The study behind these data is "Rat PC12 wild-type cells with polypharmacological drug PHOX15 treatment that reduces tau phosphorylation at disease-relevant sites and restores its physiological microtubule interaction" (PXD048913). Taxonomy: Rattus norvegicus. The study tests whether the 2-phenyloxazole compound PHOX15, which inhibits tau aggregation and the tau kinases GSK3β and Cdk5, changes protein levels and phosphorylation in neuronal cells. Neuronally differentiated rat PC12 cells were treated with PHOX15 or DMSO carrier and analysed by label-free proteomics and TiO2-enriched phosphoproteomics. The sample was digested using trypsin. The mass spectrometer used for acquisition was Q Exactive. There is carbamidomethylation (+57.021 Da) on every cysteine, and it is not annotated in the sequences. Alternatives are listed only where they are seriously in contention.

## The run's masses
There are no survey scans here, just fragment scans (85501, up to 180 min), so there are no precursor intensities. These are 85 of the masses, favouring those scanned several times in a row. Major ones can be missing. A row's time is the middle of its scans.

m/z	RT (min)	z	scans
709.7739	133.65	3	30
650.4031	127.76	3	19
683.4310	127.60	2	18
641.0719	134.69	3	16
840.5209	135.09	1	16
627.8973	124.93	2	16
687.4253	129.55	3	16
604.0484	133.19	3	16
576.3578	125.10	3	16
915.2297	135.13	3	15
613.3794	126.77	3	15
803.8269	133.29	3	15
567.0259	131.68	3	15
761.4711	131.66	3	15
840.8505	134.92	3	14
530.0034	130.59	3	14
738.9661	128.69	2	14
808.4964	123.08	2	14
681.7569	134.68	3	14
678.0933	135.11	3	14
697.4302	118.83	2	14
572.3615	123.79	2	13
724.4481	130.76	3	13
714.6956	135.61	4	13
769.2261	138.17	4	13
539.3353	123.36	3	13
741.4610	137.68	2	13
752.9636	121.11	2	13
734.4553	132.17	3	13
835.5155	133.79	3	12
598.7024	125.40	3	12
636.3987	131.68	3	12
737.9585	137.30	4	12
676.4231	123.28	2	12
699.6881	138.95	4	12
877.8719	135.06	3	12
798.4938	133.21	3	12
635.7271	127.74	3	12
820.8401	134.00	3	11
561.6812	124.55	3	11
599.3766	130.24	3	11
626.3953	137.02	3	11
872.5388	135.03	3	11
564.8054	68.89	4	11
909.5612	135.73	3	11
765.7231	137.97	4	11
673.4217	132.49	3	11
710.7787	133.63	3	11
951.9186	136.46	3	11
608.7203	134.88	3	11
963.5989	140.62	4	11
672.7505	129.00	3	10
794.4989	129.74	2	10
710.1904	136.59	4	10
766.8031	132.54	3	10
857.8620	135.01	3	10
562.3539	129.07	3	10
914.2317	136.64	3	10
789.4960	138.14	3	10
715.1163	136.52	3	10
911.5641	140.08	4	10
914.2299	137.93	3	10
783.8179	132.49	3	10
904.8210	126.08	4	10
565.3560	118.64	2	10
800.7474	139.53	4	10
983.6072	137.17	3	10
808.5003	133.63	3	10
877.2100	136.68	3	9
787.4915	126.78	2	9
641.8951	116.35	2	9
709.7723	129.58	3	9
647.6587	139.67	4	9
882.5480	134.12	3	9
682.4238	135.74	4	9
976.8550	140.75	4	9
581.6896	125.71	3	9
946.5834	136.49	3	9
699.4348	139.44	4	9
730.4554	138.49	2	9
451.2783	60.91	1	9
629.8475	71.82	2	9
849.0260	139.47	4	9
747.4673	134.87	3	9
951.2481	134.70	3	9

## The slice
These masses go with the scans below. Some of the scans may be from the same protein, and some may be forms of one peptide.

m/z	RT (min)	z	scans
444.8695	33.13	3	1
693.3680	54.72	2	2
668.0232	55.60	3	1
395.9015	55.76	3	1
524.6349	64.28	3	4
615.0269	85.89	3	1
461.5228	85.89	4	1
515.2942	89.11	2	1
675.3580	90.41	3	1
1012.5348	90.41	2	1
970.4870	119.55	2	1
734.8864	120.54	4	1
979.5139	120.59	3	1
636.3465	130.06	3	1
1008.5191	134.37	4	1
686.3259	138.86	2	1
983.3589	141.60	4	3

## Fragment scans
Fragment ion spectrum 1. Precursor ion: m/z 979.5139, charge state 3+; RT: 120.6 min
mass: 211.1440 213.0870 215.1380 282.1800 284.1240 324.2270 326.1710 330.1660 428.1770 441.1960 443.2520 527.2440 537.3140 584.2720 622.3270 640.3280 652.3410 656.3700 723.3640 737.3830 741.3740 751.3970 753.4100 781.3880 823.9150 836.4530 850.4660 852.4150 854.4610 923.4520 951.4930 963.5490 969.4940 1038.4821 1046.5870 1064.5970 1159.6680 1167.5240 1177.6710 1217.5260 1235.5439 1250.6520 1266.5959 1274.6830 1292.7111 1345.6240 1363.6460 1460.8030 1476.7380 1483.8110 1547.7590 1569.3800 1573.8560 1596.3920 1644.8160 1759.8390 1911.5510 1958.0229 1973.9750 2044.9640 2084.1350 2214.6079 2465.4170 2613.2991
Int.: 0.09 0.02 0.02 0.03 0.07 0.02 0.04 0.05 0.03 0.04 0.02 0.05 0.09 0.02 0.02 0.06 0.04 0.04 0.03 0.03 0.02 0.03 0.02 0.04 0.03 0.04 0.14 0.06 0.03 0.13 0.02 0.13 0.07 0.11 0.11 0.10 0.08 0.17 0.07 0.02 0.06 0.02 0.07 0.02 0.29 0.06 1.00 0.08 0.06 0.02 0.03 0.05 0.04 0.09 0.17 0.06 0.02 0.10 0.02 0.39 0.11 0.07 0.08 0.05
Identified fragments:
- y4, 537.3140
- y5 +D, 652.3410
- y6 +E, 781.3880
- y7 +A, 852.4150
- y8 +A, 923.4520
- y9 +D, 1038.4821
- y10 +E, 1167.5240
- y10++, 584.2720
- y11 +V, 1266.5959
- y12 +P, 1363.6460
- y13 +L, 1476.7380
- y14 +A, 1547.7590
- y15 +P, 1644.8160
- y16 +D, 1759.8390
- y18 +TI, 1973.9750
- y24, 2613.2991
- b2 +LP, 211.1440
- b3 +I, 324.2270
- b7, 751.3970
- b8 +V, 850.4660
- b9 +L, 963.5490
- b10 +T, 1064.5970
- b11 +I, 1177.6710
- b12 +D, 1292.7111
- b14 +PA, 1460.8030
- y12-H2O, 1345.6240
- b10-H2O, 1046.5870
- b11-H2O, 1159.6680
- b12-H2O, 1274.6830
- internal PD, 213.0870
- internal LT, 215.1380
- internal PAL, 282.1800
- internal DPA, 284.1240
- internal IPD, 326.1710
- internal TID, 330.1660
- internal PDSQ, 428.1770
- internal PVED, 441.1960
- internal LTID, 443.2520
- internal PDSQV, 527.2440
- internal PDSQVL, 640.3280
Assignment: LPIPDSQVLTIDPALPVEDAAEDYARK - secure, 98%

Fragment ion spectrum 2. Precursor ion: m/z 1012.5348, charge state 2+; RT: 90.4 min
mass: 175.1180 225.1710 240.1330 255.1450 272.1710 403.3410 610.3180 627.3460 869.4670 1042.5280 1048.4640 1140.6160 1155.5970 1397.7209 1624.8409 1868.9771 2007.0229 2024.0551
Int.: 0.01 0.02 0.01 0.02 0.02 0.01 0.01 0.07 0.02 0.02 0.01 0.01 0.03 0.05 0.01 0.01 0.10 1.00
Identified fragments:
- y1 +R, 175.1180
- y2 +P, 272.1710
- y8, 869.4670
- y11 +SAL, 1140.6160
- y13 +QE, 1397.7209
- b5, 627.3460
- b9, 1042.5280
- b10 +L, 1155.5970
- b15, 1624.8409
- y2-NH3, 255.1450
- b5-NH3, 610.3180
- parent, 2024.0551
Assignment: RILEDQESALPAAMVQPR - probable, 90%

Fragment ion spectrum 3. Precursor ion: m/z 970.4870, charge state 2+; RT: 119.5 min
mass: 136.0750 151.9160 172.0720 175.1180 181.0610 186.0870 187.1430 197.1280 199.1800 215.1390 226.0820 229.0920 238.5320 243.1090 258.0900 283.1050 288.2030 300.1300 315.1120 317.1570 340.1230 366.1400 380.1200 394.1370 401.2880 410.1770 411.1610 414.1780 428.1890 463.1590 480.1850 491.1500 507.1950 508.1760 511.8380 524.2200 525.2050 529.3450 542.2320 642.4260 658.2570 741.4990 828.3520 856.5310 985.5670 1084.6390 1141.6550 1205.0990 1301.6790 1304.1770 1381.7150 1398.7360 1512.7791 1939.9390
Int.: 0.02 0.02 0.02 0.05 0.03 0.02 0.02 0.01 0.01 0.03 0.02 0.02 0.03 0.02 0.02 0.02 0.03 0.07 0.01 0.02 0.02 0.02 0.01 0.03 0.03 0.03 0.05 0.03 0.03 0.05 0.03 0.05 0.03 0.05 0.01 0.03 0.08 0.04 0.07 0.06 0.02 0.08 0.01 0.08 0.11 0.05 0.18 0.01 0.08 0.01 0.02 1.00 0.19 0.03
Identified fragments:
- y1 +R, 175.1180
- y2 +L, 288.2030
- y3 +L, 401.2880
- y4 +Q, 529.3450
- y5 +L, 642.4260
- y6 +V, 741.4990
- y7 +D, 856.5310
- y8 +E, 985.5670
- y9 +V, 1084.6390
- y10 +G, 1141.6550
- y11 +C, 1301.6790
- y12 +P, 1398.7360
- y13 +N, 1512.7791
- b3 +AGN, 243.1090
- b4 +G, 300.1300
- b5 +Q, 428.1890
- b6 +N, 542.2320
- y12-NH3, 1381.7150
- b3-NH3, 226.0820
- b4-NH3, 283.1050
- b5-H2O, 410.1770
- b5-NH3, 411.1610
- b6-H2O, 524.2200
- b6-NH3, 525.2050
- internal GN, 172.0720
- internal GQ, 186.0870
- internal GNG, 229.0920
- internal PC, 258.0900
- internal PCG, 315.1120
- internal PCGV, 414.1780
Assignment: AGNGQNPCGVEDVLQLLR - secure, 99%

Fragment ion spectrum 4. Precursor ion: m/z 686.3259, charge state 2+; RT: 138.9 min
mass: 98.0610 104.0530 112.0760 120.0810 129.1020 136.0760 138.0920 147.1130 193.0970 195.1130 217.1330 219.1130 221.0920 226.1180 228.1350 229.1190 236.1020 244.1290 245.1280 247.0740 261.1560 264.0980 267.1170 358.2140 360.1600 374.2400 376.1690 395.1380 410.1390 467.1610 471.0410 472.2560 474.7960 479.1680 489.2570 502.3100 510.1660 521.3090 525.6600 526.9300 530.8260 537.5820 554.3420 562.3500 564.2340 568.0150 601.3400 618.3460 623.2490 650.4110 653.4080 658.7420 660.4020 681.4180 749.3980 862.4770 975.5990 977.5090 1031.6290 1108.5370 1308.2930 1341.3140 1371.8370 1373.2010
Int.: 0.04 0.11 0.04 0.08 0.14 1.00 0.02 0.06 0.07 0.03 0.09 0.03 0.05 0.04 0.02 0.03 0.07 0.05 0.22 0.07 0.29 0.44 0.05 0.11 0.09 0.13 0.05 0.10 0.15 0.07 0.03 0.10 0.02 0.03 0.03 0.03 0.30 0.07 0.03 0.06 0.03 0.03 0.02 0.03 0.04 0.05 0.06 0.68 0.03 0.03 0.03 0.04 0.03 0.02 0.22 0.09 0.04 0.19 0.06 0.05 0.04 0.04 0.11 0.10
Identified fragments:
- y1 +K, 147.1130
- y2 +N, 261.1560
- y3 +I, 374.2400
- y4 +F, 521.3090
- y6 +MP, 749.3980
- y7 +L, 862.4770
- y8 +D, 977.5090
- y8++, 489.2570
- b2 +(carb)-GY, 264.0980
- b3 +M, 395.1380
- b4 +D, 510.1660
- b5 +L, 623.2490
- y1-H2O, 129.1020
- y2-NH3, 244.1290
- y5-NH3, 601.3400
- a2, 236.1020
- internal PF-CO, 217.1330
- internal IN, 228.1350
- internal DL, 229.1190
- internal PF, 245.1280
- internal MD, 247.0740
- internal PFI, 358.2140
- internal MDL, 360.1600
- internal MPF, 376.1690
- internal YMD, 410.1390
- internal PFIN, 472.2560
- imm(M), 104.0530
- imm(F), 120.0810
- imm(Y), 136.0760
Assignment: (carb)-GYMDLMPFINK - probable, 85%

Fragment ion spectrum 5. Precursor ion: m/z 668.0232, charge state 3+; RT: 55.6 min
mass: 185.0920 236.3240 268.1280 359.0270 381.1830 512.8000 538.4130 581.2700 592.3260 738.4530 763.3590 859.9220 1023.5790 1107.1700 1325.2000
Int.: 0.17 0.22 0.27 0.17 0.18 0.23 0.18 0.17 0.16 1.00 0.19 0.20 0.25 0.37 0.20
Identified fragments:
- y7, 738.4530
- y10 +PST, 1023.5790
- b2 +SP, 185.0920
- b6, 581.2700
Assignment: SPAPNNPTLSPSTPPAKTPK - uncertain, 60%

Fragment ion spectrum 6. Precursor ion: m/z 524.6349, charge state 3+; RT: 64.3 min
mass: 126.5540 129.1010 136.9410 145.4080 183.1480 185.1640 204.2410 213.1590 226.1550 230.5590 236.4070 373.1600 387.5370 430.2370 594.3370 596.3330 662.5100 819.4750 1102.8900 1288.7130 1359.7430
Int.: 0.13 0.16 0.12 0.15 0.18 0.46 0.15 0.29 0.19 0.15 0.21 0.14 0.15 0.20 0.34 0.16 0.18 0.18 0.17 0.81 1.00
Identified fragments:
- y5, 594.3370
- y7 +PK, 819.4750
- y11++, 596.3330
- y12 +P, 1288.7130
- y12+++, 430.2370
- y13 +A, 1359.7430
- b2 +IV, 213.1590
- a2, 185.1640
- internal PK, 226.1550
Assignment: IVAPIGDSPKPPPQR - probable, 90%

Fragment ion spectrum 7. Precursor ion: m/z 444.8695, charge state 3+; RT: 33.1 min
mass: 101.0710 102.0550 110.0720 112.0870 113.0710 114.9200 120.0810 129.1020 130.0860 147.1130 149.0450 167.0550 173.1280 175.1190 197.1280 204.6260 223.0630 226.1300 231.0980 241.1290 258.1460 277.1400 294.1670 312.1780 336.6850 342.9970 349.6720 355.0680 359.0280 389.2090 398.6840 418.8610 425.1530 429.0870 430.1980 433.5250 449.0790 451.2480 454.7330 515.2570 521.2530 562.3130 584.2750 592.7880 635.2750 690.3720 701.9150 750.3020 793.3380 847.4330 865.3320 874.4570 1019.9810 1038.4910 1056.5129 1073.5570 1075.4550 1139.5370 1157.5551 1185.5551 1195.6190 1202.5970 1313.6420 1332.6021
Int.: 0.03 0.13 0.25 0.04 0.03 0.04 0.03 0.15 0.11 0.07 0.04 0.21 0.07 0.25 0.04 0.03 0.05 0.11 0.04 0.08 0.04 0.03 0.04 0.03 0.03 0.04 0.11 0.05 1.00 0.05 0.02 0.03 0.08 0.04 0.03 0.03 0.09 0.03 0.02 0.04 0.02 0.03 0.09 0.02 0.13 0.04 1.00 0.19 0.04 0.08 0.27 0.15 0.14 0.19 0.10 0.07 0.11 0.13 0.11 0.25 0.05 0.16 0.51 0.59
Identified fragments:
- y1 +R, 175.1190
- y5++, 349.6720
- y8 +FDD, 1075.4550
- b5, 635.2750
- b6 +D, 750.3020
- b7 +D, 865.3320
- y3-NH3, 451.2480
- y3-NH3++, 226.1300
- b2-NH3, 241.1290
- parent, 1332.6021
- imm(H), 110.0720
- imm(R-NH3), 112.0870
- imm(F), 120.0810
Assignment: TRFDDDDHRR - probable, 90%

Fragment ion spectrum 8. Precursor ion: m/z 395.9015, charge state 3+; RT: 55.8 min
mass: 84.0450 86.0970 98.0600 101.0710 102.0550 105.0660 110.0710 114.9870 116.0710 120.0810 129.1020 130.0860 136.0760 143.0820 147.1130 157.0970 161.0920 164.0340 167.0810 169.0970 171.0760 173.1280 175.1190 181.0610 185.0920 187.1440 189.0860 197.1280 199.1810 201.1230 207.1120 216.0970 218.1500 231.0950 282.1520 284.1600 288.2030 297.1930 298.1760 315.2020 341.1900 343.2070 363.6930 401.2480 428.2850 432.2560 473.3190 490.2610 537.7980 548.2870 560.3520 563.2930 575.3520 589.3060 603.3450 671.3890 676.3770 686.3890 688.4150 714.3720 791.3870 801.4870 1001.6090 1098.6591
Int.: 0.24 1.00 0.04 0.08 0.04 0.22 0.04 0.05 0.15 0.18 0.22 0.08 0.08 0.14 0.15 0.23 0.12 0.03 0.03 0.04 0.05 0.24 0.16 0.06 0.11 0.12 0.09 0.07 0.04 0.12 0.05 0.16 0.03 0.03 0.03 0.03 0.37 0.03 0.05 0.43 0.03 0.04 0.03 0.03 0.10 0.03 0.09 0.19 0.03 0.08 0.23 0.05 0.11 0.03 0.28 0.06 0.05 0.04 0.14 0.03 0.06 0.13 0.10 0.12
Identified fragments:
- y1 +K, 147.1130
- y4 +GIR, 473.3190
- y5 +S, 560.3520
- y6 +Q, 688.4150
- y7 +L, 801.4870
- y7++, 401.2480
- y9 +SL, 1001.6090
- y10 +P, 1098.6591
- b2 +SP, 185.0920
- y1-H2O, 129.1020
- y1-NH3, 130.0860
- y6-NH3, 671.3890
- b2-H2O, 167.0810
- a2, 157.0970
- internal PSL, 298.1760
- imm(Q-NH3), 84.0450
- imm(L/I), 86.0970
- imm(Q), 101.0710
Assignment: SPSLLQSGIRK - secure, 98%

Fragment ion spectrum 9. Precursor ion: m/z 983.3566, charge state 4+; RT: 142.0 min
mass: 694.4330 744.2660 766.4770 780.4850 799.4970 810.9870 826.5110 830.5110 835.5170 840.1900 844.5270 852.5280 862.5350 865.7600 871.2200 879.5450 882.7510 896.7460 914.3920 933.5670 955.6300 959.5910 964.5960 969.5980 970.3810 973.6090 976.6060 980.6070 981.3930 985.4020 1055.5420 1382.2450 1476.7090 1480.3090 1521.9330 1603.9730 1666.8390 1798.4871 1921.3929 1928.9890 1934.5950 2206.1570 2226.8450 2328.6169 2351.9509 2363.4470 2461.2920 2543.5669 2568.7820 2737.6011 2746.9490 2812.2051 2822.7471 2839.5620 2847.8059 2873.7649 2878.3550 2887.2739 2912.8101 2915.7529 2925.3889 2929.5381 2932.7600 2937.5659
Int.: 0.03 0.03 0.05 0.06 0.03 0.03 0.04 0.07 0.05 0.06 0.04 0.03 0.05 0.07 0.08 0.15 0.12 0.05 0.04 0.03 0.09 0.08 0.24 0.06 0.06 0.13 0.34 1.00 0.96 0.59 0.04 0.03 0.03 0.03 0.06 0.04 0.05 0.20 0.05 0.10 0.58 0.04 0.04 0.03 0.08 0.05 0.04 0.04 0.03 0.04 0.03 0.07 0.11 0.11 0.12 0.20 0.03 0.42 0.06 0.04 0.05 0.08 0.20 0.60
Identified fragments: no assignments
Assignment: unknown

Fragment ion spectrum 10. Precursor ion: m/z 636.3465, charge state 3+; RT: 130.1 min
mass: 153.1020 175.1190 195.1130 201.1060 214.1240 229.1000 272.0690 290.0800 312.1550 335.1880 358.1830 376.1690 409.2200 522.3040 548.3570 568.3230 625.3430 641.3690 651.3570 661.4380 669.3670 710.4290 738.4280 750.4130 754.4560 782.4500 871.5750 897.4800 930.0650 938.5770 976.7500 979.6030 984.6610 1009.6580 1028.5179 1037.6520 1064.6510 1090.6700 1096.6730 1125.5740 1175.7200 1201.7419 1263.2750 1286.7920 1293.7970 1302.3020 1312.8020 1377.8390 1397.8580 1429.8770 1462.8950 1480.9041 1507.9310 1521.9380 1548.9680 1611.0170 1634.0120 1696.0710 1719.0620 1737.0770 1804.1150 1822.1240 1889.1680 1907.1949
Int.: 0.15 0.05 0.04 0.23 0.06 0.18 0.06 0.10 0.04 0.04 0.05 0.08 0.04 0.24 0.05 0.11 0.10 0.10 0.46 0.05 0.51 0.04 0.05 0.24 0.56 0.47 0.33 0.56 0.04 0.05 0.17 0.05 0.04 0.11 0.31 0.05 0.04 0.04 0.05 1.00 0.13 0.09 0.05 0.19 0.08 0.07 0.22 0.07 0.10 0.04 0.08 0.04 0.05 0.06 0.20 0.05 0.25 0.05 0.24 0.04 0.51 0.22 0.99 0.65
Identified fragments:
- y1 +R, 175.1190
- y3 +FS, 409.2200
- y4 +L, 522.3040
- y6 +LD, 750.4130
- y7 +F, 897.4800
- y8 +M, 1028.5179
- y9 +P, 1125.5740
- b3 +RNS, 358.1830
- b5 +PL, 568.3230
- b6 +T, 669.3670
- b6++, 335.1880
- b7 +I, 782.4500
- b6-H2O, 651.3570
- a6, 641.3690
- a7, 754.4560
- internal PMF, 376.1690
Assignment: RNSPLTIPMFLDLFSR - secure, 99%

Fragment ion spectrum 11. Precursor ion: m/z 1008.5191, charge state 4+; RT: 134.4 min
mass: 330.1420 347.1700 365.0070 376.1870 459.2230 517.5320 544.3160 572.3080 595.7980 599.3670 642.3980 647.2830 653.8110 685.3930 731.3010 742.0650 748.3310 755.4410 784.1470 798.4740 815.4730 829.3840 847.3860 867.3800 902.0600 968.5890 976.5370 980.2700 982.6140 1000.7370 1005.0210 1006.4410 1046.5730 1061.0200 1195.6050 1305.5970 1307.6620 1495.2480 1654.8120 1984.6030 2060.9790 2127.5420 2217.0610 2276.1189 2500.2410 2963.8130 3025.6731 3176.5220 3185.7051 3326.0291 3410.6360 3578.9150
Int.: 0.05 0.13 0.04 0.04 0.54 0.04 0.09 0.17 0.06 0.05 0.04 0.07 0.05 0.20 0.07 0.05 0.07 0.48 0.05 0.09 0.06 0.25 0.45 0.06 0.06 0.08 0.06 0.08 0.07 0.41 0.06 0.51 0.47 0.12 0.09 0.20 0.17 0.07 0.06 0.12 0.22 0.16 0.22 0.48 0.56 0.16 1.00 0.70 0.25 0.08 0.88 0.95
Identified fragments:
- y6, 755.4410
- y9 +PGH, 1046.5730
- y14, 1654.8120
- y18, 2060.9790
- y20 +VG, 2217.0610
- y23 +ILG, 2500.2410
- b3 +QAF, 347.1700
- b6 +QGD, 647.2830
- b7 +T, 748.3310
- b8 +V, 847.3860
- b12, 1305.5970
- b3-NH3, 330.1420
- b7-NH3, 731.3010
- b8-H2O, 829.3840
- internal PVFD, 459.2230
Assignment: QAFQGDTVPVFDLLILGVGPDGHTCSLFPGHPLLQER - probable, 90%

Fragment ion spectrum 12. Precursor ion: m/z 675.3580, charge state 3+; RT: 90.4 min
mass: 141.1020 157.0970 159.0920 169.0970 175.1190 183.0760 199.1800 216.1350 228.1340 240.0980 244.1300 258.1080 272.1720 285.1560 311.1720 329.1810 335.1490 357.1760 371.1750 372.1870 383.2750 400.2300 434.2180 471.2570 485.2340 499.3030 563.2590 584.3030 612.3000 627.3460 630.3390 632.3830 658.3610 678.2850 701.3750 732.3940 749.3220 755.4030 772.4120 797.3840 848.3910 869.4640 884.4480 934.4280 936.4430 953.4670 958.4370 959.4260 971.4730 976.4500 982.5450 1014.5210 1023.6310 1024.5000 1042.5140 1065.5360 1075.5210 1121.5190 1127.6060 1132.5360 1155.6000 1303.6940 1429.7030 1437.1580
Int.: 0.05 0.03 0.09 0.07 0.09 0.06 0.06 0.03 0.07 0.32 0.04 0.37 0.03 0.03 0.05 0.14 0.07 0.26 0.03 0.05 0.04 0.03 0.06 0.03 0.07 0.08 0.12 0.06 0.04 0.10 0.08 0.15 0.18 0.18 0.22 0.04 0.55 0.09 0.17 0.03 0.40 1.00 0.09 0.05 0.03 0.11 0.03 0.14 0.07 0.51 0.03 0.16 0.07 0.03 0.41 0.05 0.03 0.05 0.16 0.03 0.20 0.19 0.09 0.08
Same neutral mass as scan 2, at another charge and at about the same time. Recurring here: that scan's b5, b9, b10, y1, y2 and y8.
Identified fragments:
- y1 +R, 175.1190
- y2 +P, 272.1720
- y3 +Q, 400.2300
- y4 +V, 499.3030
- y5 +M, 630.3390
- y6 +A, 701.3750
- y7 +A, 772.4120
- y8 +P, 869.4640
- y9 +L, 982.5450
- b3 +RIL, 383.2750
- b5 +ED, 627.3460
- b6 +Q, 755.4030
- b7 +E, 884.4480
- b8 +S, 971.4730
- b9 +A, 1042.5140
- b10 +L, 1155.6000
- b7-NH3++, 434.2180
- b8-H2O, 953.4670
- b9-H2O, 1024.5000
- a9, 1014.5210
- a10, 1127.6060
- internal PAAM, 371.1750
Assignment: RILEDQESALPAAMVQPR - secure, 99%

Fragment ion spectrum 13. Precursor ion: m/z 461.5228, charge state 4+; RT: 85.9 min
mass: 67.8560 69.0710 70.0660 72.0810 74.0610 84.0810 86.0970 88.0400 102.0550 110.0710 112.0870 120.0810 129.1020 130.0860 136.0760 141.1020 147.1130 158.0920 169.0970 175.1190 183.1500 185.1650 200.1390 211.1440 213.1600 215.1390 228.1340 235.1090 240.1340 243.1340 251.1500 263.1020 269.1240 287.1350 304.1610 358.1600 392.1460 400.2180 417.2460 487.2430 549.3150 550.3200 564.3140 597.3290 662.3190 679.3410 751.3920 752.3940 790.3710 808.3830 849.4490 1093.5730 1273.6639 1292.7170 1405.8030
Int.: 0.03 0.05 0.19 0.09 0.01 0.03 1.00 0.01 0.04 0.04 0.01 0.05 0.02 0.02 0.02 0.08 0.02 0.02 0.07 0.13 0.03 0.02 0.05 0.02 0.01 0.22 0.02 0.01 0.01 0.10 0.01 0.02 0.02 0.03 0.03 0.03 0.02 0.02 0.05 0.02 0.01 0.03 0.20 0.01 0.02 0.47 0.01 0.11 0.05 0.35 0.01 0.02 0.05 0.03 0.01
Identified fragments:
- y1 +R, 175.1190
- y11++, 597.3290
- y12 +V, 1292.7170
- y13 +I, 1405.8030
- b2 +NL, 228.1340
- y1-NH3, 158.0920
- a2, 200.1390
- imm(P), 70.0660
- imm(V), 72.0810
- imm(L/I), 86.0970
- imm(H), 110.0710
- imm(R-NH3), 112.0870
Assignment: NLLPIVVQHVAGSSRPR - probable, 90%
Apparently also in the isolation window: IEDFLER (2+, m/z 461.24): b2 243.1340, y2 304.1610, b3 358.1600, y3 417.2460, y4 564.3140, y5 679.3410, y6 808.3830

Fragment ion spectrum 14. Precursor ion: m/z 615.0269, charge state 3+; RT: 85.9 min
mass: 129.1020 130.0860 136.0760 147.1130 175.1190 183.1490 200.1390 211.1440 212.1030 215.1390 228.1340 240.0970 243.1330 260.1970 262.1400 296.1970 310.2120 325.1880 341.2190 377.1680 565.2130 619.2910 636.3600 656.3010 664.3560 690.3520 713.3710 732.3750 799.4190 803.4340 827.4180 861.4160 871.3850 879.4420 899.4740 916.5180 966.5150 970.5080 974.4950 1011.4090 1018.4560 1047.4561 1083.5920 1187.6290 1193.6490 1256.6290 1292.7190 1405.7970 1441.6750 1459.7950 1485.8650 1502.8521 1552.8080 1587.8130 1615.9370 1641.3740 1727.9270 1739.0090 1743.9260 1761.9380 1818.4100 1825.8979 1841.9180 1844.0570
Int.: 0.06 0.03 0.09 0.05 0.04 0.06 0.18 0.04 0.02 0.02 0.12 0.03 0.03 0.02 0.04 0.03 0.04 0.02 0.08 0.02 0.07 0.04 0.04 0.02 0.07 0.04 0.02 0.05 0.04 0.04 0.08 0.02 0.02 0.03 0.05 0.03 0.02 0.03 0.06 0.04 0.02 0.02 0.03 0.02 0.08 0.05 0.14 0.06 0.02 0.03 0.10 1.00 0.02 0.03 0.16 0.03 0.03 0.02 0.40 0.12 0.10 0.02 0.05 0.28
The same neutral mass as scan 13, at another charge and at about the same time. Recurring here: that scan's b2, y1, y12 and y13.
Identified fragments:
- y1 +R, 175.1190
- y9, 966.5150
- y11 +VQ, 1193.6490
- y12 +V, 1292.7190
- y13 +I, 1405.7970
- y14 +P, 1502.8521
- y15 +L, 1615.9370
- b2 +NL, 228.1340
- b3 +L, 341.2190
- y7-NH3, 713.3710
- a2, 200.1390
- internal LP-CO, 183.1490
- internal LP, 211.1440
- internal PIV, 310.2120
Assignment: NLLPIVVQHVAGSSRPR - probable, 90%
Apparently also in the isolation window: RGFGFVYFQSHDAADK (3+, m/z 615.63): y1 147.1130, y2 262.1400, y6 656.3010, b6 664.3560, b7 827.4180, y8 871.3850, y9 1018.4560

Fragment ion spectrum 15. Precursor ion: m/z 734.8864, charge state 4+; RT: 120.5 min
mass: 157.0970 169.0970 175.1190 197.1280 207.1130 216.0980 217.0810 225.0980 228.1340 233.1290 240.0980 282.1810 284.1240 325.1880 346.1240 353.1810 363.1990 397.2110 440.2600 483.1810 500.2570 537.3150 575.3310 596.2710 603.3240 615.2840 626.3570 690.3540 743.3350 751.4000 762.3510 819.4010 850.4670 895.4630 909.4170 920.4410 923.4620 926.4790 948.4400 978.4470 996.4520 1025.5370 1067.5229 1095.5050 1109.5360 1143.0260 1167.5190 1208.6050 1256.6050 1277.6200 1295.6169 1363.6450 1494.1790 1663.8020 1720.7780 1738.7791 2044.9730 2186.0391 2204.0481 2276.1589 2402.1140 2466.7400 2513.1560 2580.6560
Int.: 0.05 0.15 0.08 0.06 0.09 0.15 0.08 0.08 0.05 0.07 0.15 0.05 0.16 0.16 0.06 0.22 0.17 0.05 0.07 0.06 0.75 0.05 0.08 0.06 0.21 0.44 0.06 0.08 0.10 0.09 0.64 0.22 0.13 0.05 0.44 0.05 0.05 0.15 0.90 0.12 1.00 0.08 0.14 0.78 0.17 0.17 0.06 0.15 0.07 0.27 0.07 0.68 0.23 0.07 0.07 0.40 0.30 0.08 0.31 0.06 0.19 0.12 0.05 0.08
Same neutral mass as scan 1, at another charge and at about the same time. Shared peaks include that scan's b7, b8, y4, y8, y10 and y12.
Identified fragments:
- y4, 537.3150
- y8, 923.4620
- y10 +ED, 1167.5190
- y12 +PV, 1363.6450
- b7, 751.4000
- b8 +V, 850.4670
Assignment: LPIPDSQVLTIDPALPVEDAAEDYARK - uncertain, 60%

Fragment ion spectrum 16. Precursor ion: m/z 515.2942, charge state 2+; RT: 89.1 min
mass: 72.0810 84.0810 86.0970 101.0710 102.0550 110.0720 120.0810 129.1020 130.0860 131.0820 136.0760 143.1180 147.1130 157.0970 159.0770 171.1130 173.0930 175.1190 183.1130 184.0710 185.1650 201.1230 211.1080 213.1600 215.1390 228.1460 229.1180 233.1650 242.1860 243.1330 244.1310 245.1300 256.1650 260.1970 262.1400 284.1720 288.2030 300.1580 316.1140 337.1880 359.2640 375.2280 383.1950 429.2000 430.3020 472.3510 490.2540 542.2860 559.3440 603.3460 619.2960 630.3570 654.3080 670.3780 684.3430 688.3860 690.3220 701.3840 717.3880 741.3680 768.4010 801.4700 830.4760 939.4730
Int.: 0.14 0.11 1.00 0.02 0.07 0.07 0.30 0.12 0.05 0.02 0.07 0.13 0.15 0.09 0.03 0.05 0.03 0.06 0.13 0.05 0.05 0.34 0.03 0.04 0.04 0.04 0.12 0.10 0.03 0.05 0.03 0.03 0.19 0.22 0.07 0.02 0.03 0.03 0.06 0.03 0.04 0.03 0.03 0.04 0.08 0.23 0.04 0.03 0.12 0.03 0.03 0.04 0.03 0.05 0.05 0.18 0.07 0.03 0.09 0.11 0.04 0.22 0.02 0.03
Identified fragments:
- y1 +K, 147.1130
- y2 +L, 260.1970
- y4 +GL, 430.3020
- y5 +E, 559.3440
- y6 +E, 688.3860
- y7 +L, 801.4700
- b2 +EV, 229.1180
- y1-H2O, 129.1020
- y1-NH3, 130.0860
- y2-H2O, 242.1860
- y6-H2O, 670.3780
- b2-H2O, 211.1080
- a1, 102.0550
- a2, 201.1230
- internal GL-CO, 143.1180
- internal GL, 171.1130
- internal VL-CO, 185.1650
- internal VL, 213.1600
- internal LE-CO, 215.1390
- internal LE, 243.1330
- internal EEG, 316.1140
- internal LEEG, 429.2000
- imm(V), 72.0810
- imm(K-NH3), 84.0810
- imm(L/I), 86.0970
Assignment: EVLEEGLLK - secure, 99%
Apparently also in the isolation window: ARPFPDGLAEDIDK (3+, m/z 515.26): b2 228.1460, y2 262.1400, y4 490.2540, y5 619.2960, b6 684.3430, b7 741.3680

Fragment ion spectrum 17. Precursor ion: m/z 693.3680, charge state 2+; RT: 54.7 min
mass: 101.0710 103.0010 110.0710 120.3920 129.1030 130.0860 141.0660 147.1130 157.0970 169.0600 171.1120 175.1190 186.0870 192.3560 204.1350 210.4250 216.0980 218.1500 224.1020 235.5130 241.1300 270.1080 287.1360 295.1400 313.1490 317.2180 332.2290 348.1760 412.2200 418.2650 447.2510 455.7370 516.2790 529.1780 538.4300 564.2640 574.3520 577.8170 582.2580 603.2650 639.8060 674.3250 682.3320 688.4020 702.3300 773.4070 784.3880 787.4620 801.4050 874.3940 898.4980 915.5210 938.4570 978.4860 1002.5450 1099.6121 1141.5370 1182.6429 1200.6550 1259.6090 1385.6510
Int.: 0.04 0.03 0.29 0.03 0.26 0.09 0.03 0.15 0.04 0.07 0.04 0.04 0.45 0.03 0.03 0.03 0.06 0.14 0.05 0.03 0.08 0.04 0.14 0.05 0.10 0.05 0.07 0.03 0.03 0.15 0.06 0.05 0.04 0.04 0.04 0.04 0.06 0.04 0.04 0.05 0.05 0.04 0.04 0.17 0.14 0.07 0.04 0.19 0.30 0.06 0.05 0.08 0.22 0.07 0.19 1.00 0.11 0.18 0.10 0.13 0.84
Identified fragments:
- y1 +K, 147.1130
- y2 +A, 218.1500
- y3 +V, 317.2180
- y4 +T, 418.2650
- y6 +GV, 574.3520
- y7 +N, 688.4020
- y8 +V, 787.4620
- y9 +Q, 915.5210
- y10 +S, 1002.5450
- y11 +P, 1099.6121
- y12 +T, 1200.6550
- b2 +AN, 186.0870
- b3 +T, 287.1360
- y1-H2O, 129.1030
- y1-NH3, 130.0860
- y9-NH3, 898.4980
- y12-H2O, 1182.6429
- b2-NH3, 169.0600
- b3-NH3, 270.1080
- b6-NH3, 582.2580
- internal GV, 157.0970
- internal VA, 171.1120
- internal NT, 216.0980
- internal NTP-H2O, 295.1400
- internal NTP, 313.1490
- internal PSQV, 412.2200
- imm(Q), 101.0710
Assignment: ANTPSQVNGVTVAK - probable, 90%
Apparently also in the isolation window: RGQTCVVHYTGMLEDGKK (3+, m/z 693.67): y3 332.2290, b5 603.2650, b6 702.3300, b7 801.4050, b8 938.4570, y9 978.4860

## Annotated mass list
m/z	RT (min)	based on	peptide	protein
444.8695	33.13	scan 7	TRFDDDDHRR	Ssb
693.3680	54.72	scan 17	ANTPSQVNGVTVAK	Mybbp1a
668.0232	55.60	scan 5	SPAPNNPTLSPSTPPAKTPK (uncertain)	Mybbp1a, if the peptide is right
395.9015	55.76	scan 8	SPSLLQSGIRK	Mybbp1a
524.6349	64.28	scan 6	IVAPIGDSPKPPPQR	Pgls
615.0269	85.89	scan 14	NLLPIVVQHVAGSSRPR	Mybbp1a
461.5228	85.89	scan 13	NLLPIVVQHVAGSSRPR	Mybbp1a
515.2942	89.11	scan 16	EVLEEGLLK	Mybbp1a
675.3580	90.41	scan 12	RILEDQESALPAAMVQPR	Pgls
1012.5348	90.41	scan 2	RILEDQESALPAAMVQPR	Pgls
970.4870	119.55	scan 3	AGNGQNPCGVEDVLQLLR	Hectd1
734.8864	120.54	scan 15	LPIPDSQVLTIDPALPVEDAAEDYARK (uncertain)	Pgls, if the peptide is right
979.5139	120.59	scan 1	LPIPDSQVLTIDPALPVEDAAEDYARK	Pgls
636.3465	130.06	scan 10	RNSPLTIPMFLDLFSR	Mybbp1a
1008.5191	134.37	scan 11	QAFQGDTVPVFDLLILGVGPDGHTCSLFPGHPLLQER	Pgls
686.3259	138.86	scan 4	(carb)-GYMDLMPFINK	Txnl1
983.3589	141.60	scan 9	unknown	-

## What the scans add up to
- Scans 1, 2, 6, 11 and 12: 4 peptides of 6-phosphogluconolactonase (Pgls, P85971). These scans cover residues 103-129, 132-168, 171-185 and 214-231 of its 257 residues. Scan 15 may belong here too.
- Scans 8, 10, 13, 14, 16 and 17: 5 peptides of Myb-binding protein 1A (Mybbp1a, O35821). These scans cover residues 285-293, 986-1001, 1008-1024, 1232-1245 and 1323-1333 of its 1344 residues. Scan 5 may belong here too.